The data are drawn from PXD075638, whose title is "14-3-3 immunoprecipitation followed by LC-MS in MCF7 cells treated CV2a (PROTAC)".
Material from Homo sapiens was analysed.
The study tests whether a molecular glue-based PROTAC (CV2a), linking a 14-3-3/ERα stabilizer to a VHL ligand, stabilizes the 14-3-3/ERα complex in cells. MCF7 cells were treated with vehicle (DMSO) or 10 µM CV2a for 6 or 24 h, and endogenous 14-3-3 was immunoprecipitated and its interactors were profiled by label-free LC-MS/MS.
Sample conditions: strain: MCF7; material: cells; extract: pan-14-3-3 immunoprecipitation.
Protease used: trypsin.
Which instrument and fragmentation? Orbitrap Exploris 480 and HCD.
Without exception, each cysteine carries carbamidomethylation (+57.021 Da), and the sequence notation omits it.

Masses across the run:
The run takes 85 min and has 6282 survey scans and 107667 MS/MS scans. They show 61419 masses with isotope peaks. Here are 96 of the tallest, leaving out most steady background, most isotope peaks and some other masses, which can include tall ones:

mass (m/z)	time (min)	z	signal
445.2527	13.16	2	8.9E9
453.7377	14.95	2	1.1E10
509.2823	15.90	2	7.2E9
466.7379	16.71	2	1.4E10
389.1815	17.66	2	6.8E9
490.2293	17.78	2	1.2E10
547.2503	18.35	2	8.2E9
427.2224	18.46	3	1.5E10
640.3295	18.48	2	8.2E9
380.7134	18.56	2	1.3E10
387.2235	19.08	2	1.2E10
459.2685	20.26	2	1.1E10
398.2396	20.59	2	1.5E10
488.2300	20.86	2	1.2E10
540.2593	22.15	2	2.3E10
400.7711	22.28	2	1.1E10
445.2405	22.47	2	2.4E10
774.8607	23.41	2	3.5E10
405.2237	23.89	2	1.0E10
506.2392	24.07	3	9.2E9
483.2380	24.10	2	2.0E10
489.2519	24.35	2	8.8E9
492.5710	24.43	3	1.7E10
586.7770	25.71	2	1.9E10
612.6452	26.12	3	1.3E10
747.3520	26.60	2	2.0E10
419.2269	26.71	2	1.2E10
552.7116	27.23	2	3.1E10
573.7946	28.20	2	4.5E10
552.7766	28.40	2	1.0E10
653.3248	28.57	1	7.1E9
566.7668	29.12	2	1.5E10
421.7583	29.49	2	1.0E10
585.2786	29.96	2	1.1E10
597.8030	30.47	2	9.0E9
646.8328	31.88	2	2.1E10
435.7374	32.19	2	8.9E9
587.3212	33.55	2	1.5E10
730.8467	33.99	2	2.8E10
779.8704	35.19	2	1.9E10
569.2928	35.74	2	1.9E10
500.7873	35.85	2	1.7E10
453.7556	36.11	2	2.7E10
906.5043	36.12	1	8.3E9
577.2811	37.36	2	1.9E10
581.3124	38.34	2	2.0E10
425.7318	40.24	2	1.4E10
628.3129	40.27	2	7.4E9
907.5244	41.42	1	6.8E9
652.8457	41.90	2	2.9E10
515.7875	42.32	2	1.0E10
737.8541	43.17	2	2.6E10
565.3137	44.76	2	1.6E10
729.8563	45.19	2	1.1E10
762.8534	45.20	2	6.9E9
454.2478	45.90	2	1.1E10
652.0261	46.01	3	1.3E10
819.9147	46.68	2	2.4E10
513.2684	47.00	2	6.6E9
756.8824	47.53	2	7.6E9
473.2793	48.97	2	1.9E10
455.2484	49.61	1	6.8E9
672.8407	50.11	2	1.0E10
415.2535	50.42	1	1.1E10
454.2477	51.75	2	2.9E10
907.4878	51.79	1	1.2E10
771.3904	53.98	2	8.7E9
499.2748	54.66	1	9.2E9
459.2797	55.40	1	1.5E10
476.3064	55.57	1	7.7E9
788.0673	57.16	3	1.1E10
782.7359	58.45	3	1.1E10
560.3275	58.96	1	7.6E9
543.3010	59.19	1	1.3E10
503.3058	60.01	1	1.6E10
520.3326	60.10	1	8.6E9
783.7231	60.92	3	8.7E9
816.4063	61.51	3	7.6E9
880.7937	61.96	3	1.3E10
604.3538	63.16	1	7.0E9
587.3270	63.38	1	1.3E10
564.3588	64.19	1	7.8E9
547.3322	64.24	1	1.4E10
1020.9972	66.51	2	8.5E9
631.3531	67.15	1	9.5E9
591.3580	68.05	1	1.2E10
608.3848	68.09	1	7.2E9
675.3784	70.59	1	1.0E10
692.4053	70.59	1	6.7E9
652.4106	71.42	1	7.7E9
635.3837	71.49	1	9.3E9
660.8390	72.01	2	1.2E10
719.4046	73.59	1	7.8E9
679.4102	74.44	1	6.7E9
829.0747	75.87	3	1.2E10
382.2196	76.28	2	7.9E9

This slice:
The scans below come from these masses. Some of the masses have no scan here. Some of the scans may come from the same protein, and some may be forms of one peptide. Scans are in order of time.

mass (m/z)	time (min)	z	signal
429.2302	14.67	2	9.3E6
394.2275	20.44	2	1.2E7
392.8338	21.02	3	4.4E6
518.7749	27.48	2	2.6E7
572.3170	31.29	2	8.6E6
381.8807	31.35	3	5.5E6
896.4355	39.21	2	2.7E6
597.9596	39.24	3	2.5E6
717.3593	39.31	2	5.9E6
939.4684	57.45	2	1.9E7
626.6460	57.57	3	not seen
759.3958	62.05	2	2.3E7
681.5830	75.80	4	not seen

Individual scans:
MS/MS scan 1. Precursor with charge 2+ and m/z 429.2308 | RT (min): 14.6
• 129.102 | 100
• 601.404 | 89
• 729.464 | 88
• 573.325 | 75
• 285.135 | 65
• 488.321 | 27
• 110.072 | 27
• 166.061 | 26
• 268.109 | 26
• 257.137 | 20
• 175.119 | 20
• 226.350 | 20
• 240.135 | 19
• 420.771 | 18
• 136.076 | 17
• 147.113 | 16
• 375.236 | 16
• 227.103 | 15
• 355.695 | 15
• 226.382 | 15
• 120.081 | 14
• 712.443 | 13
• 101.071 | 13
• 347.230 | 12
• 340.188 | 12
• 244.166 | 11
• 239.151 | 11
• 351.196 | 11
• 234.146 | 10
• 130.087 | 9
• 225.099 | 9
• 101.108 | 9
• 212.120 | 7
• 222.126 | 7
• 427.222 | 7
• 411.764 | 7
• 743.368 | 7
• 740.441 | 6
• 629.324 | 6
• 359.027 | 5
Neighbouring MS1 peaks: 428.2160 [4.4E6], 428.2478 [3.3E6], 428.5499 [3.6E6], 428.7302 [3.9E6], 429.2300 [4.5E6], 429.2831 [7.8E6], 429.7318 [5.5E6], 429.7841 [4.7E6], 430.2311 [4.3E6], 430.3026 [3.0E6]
Suggested sequence: FHPELSK
Match probability: 99%
Identified fragments: y1-H2O+ (129.102); y5+ (573.325); b2+ (285.135); imm. H (110.072); a2+ (257.137); y1+ (147.113); y6++ (355.695); imm. F (120.081); y3+ (347.230); internal PEL (340.188); y2+ (234.146); y1-NH3+ (130.087); imm. K (101.108); internal PELS (427.222)

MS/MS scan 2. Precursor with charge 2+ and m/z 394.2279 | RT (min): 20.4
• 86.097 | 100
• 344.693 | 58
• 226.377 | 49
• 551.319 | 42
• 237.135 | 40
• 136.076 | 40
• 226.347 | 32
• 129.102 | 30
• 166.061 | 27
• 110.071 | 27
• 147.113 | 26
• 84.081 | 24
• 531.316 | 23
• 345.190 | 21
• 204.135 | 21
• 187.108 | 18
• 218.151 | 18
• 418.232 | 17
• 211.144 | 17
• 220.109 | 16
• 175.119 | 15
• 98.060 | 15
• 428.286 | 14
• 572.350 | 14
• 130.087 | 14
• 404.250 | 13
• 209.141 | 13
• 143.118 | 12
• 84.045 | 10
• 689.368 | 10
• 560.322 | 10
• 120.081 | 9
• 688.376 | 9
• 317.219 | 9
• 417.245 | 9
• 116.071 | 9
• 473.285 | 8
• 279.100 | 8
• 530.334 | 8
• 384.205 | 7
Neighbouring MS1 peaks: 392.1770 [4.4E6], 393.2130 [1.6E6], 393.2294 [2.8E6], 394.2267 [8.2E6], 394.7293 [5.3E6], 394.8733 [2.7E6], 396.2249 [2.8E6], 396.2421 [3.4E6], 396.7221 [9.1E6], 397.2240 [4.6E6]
Suggested sequence: VHFSIGK
Match probability: 99%
Identified fragments: imm. L/I (86.097); y6++ (344.693); y5+ (551.319); b2+ (237.135); y1-H2O+ (129.102); imm. H (110.071); y1+ (147.113); imm. K-NH3 (84.081); y2+ (204.135); y2-NH3+ (187.108); y1-NH3+ (130.087); y4+ (404.250); a2+ (209.141); imm. F (120.081); y6+ (688.376); y3+ (317.219); b3+ (384.205)

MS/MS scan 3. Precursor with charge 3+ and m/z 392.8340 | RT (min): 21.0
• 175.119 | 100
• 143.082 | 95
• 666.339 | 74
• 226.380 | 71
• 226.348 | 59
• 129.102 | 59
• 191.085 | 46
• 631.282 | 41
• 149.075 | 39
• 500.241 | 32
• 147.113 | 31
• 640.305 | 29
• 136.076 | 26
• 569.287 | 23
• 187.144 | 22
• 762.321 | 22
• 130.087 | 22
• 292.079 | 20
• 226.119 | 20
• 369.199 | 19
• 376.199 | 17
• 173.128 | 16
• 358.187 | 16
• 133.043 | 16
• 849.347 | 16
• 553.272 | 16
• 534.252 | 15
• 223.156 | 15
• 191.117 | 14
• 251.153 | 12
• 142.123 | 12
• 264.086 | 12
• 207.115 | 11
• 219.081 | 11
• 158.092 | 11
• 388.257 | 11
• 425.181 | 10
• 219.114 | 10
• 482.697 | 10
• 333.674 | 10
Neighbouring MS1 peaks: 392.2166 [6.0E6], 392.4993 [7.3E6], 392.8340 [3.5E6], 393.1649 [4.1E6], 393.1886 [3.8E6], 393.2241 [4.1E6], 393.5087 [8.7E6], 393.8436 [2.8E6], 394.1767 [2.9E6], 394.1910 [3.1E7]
Suggested sequence: SMMCPPGMHK at M+1
Match probability: 80%
Identified fragments: y6+ (666.339); y1-H2O+ (129.102); a2+ (191.085); y1+ (147.113); y5+ (569.287); y1-NH3+ (130.087); imm. C(cam) (133.043); b2+ (219.081); y6++ (333.674)

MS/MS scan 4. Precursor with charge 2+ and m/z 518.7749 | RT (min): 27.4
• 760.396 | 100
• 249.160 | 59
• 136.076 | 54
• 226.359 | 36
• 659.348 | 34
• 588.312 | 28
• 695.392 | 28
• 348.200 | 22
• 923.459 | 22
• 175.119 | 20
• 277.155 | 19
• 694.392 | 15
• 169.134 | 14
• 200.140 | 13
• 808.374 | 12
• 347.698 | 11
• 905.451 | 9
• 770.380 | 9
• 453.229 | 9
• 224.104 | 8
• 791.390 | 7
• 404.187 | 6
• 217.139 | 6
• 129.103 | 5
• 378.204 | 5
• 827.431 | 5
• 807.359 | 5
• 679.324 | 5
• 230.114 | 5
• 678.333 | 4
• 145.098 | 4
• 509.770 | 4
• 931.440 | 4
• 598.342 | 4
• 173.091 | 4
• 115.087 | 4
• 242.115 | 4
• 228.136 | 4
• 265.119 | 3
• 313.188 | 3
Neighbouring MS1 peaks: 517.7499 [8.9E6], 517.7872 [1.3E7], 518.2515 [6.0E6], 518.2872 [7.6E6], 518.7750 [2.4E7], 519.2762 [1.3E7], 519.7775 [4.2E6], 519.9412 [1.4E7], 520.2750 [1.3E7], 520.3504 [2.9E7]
Suggested sequence: IYTAALNDR
Match probability: 99%
Identified fragments: y7+ (760.396); a2+ (249.160); imm. Y (136.076); y6+ (659.348); y5+ (588.312); y8+ (923.459); y1+ (175.119); b2+ (277.155); internal LN-CO (200.140); y8-H2O+ (905.451); y8-H2O++ (453.229); y3+ (404.187); b3+ (378.204); internal TA-CO (145.098); p-H2O++ (509.770); internal TA (173.091); internal LN (228.136); internal YT (265.119)

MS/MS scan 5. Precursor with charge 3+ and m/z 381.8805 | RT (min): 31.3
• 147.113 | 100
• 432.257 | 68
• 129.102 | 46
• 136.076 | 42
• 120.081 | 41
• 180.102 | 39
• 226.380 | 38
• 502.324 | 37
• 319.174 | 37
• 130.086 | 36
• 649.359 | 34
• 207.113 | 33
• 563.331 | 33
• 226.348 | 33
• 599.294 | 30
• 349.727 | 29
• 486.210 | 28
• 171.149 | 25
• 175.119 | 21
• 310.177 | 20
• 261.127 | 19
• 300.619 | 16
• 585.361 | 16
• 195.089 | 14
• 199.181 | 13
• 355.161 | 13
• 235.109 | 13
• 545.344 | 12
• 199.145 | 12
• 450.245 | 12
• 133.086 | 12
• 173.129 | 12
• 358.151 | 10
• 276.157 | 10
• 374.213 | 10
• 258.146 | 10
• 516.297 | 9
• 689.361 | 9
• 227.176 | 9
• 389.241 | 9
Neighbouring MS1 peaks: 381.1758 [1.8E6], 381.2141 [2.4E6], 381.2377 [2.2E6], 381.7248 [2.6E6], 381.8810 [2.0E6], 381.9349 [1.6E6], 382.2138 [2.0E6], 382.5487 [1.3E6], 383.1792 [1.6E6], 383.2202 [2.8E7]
Suggested sequence: GHYQLLLSGR
Match probability: 99%
Identified fragments: y4+ (432.257); imm. Y (136.076); y3+ (319.174); b5+ (599.294); b4+ (486.210); y1+ (175.119); b2+ (195.089); y5+ (545.344); b3+ (358.151); internal LSG (258.146)

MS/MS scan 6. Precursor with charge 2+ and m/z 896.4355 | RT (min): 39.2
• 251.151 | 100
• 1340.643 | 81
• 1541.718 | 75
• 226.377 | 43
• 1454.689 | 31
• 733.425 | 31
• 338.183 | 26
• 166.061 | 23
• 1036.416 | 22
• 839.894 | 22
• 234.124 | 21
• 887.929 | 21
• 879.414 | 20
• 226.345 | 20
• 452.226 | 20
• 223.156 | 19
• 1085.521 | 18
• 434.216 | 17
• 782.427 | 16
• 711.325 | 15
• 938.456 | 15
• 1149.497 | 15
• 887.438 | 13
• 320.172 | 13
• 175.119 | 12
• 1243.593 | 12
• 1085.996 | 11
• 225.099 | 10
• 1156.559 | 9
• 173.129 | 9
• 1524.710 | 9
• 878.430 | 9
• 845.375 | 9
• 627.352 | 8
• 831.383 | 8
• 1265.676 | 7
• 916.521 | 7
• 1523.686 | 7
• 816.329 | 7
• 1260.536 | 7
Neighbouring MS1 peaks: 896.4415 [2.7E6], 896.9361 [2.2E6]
Suggested sequence: LHSNPSAFNIYCNVR
Match probability: 99%
Identified fragments: b2+ (251.151); y11+ (1340.643); y13+ (1541.718); y12+ (1454.689); b3+ (338.183); y14++ (839.894); p-NH3++ (887.929); b4+ (452.226); a2+ (223.156); y8+ (1085.521); b4-H2O+ (434.216); y5+ (711.325); y7+ (938.456); p-H2O++ (887.438); b3-H2O+ (320.172); y1+ (175.119); y10+ (1243.593); internal HS (225.099); y9+ (1156.559); y14-NH3++ (831.383)

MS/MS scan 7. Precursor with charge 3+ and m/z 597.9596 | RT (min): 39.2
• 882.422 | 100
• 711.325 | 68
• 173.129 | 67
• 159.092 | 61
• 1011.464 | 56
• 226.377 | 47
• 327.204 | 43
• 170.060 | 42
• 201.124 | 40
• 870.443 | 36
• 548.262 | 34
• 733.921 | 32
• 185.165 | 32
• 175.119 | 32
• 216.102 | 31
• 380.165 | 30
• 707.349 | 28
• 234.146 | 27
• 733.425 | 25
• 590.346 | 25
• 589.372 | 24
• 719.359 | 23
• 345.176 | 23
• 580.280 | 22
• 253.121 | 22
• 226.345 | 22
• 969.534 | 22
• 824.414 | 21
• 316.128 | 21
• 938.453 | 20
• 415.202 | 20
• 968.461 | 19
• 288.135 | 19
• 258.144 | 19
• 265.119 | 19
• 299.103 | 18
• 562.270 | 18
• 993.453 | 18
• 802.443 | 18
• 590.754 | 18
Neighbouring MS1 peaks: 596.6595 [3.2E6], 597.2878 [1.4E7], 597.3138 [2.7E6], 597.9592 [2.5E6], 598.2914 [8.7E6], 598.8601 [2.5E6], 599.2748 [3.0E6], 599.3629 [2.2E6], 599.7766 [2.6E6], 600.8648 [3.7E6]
The same neutral mass as scan 6, at another charge and at about the same time. The peaks in common include that scan's y1+, y5+ and y7+.
Suggested sequence: LHSNPSAFNIYCNVR
Match probability: 90%
Identified fragments: y5+ (711.325); y4+ (548.262); y1+ (175.119); b7+ (707.349); b7-H2O++ (345.176); y6+ (824.414); y7+ (938.453); b9+ (968.461)

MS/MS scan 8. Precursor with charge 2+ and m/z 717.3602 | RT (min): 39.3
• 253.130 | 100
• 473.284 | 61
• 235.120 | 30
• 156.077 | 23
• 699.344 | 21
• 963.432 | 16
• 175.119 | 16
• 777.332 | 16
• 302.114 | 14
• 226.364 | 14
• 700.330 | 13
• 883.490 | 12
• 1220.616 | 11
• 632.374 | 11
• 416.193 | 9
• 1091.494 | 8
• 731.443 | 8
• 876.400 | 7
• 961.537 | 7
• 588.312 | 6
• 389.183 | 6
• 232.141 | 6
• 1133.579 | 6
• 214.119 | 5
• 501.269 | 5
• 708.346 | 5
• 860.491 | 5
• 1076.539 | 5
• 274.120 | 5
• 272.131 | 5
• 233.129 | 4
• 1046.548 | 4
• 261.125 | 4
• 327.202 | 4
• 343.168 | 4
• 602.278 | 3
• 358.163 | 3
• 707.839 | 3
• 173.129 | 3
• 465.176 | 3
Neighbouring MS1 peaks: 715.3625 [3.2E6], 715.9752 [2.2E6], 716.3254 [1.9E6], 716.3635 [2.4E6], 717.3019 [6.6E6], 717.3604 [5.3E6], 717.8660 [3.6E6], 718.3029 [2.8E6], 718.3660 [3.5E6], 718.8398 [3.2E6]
Suggested sequence: VNSGDTEVGSSLLR
Match probability: 90%
Identified fragments: y1+ (175.119); y12+ (1220.616); y6+ (632.374); y7+ (731.443); y9+ (961.537); y11+ (1133.579); b2+ (214.119); y8+ (860.491)

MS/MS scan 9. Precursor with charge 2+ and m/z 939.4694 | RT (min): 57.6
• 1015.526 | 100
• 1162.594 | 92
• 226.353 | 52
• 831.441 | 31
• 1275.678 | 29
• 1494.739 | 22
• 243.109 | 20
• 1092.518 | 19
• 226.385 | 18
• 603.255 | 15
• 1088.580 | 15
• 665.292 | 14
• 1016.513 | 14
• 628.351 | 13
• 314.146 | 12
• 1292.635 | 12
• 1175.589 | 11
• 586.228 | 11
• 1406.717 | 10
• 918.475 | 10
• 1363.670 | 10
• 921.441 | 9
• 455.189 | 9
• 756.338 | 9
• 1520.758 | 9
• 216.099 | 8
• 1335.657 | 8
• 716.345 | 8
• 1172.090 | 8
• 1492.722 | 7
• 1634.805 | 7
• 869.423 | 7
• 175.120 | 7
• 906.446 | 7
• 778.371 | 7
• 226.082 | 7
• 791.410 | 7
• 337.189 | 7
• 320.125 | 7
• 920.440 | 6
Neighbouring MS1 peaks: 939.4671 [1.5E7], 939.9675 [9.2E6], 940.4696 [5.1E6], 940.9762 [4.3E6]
Suggested sequence: AASQNMIFPSPGSCAVLK
Match probability: 90%
Identified fragments: y10+ (1015.526); y11+ (1162.594); y8+ (831.441); y12+ (1275.678); internal QN (243.109); b6+ (603.255); b6-NH3+ (586.228); y13+ (1406.717); y9+ (918.475); b5-NH3+ (455.189); y14+ (1520.758); internal SQ (216.099); b7+ (716.345)

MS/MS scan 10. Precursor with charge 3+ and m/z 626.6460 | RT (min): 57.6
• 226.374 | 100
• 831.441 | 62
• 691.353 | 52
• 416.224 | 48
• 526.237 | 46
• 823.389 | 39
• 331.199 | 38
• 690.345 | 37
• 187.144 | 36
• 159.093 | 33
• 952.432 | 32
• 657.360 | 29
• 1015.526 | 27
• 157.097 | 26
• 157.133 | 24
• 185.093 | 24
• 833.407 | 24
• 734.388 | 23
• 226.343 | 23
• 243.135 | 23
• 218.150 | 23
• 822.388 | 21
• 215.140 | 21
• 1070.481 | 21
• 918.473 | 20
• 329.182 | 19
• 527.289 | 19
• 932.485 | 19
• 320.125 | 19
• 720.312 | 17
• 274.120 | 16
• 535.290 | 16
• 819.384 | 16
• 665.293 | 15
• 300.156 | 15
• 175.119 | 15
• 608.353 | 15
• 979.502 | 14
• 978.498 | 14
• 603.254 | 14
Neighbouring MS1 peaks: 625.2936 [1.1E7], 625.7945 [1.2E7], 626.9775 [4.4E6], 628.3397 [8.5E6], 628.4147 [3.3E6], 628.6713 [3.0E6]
Same neutral mass as scan 9, at another charge and at about the same time. Recurring here: scan 9's b6+, y8+, y9+ and y10+.
Suggested sequence: AASQNMIFPSPGSCAVLK
Match probability: 90%
Identified fragments: y8+ (831.441); y8++ (416.224); y10+ (1015.526); y7+ (734.388); y9+ (918.473); b6+ (603.254)

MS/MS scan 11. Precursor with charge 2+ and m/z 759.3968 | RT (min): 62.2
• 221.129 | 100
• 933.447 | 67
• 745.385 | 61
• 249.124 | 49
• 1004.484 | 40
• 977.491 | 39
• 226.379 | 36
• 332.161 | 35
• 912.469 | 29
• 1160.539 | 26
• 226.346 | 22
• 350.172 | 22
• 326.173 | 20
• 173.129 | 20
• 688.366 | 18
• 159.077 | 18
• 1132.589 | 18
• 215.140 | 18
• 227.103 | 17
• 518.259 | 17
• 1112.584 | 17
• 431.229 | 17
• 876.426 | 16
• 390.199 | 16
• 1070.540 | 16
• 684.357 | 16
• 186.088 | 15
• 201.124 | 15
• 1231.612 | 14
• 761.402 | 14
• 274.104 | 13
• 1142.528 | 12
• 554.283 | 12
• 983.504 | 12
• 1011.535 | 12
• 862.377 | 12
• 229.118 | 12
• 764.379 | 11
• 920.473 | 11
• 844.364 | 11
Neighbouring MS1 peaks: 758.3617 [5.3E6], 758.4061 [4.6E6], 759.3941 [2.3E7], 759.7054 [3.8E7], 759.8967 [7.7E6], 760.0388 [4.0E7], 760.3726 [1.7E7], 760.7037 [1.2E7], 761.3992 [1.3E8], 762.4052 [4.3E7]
Suggested sequence: ELANLGGVCAAALMK
Match probability: 60%
Identified fragments: y10+ (977.491); a2+ (215.140); y7+ (764.379); y9+ (920.473)

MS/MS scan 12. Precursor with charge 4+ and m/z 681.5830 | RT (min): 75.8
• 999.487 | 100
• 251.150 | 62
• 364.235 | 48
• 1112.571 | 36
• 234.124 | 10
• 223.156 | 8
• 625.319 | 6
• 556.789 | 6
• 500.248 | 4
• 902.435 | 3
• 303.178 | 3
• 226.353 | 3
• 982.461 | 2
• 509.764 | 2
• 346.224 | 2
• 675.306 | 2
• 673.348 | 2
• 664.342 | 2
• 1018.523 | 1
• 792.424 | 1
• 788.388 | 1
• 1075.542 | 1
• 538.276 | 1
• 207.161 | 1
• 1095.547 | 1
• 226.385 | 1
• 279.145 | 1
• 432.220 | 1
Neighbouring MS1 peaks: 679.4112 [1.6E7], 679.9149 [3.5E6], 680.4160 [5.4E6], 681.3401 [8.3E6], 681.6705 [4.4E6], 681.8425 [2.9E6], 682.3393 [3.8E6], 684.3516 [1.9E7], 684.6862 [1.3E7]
Suggested sequence: AVFASFLWHEGIVHDAMACSSFLK
Match probability: 60%
Identified fragments: none

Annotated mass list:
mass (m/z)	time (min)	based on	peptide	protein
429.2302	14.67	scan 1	FHPELSK	MYCBP2
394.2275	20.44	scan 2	VHFSIGK	MYCBP2
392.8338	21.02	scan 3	SMMCPPGMHK at M+1 (uncertain)	MYCBP2, if the peptide is right
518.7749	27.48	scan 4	IYTAALNDR	MYCBP2
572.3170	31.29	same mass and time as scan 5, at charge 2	GHYQLLLSGR	MYCBP2
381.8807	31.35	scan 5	GHYQLLLSGR	MYCBP2
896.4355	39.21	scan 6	LHSNPSAFNIYCNVR	MYCBP2
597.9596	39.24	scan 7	LHSNPSAFNIYCNVR	MYCBP2
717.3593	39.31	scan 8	VNSGDTEVGSSLLR	MYCBP2
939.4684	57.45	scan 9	AASQNMIFPSPGSCAVLK	MYCBP2
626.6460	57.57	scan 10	AASQNMIFPSPGSCAVLK	MYCBP2
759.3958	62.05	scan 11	ELANLGGVCAAALMK (uncertain)	MYCBP2, if the peptide is right
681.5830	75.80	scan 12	AVFASFLWHEGIVHDAMACSSFLK (uncertain)	MYCBP2, if the peptide is right

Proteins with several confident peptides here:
- Scans 1, 2, 4, 5, 6, 7, 8, 9 and 10: 7 peptides of E3 ubiquitin-protein ligase MYCBP2 (MYCBP2, O75592). These scans cover residues 62-71, 80-88, 141-155, 2967-2973, 3057-3063, 3177-3194 and 3503-3516 of its 4678 residues. Scans 3, 11 and 12 may belong here too.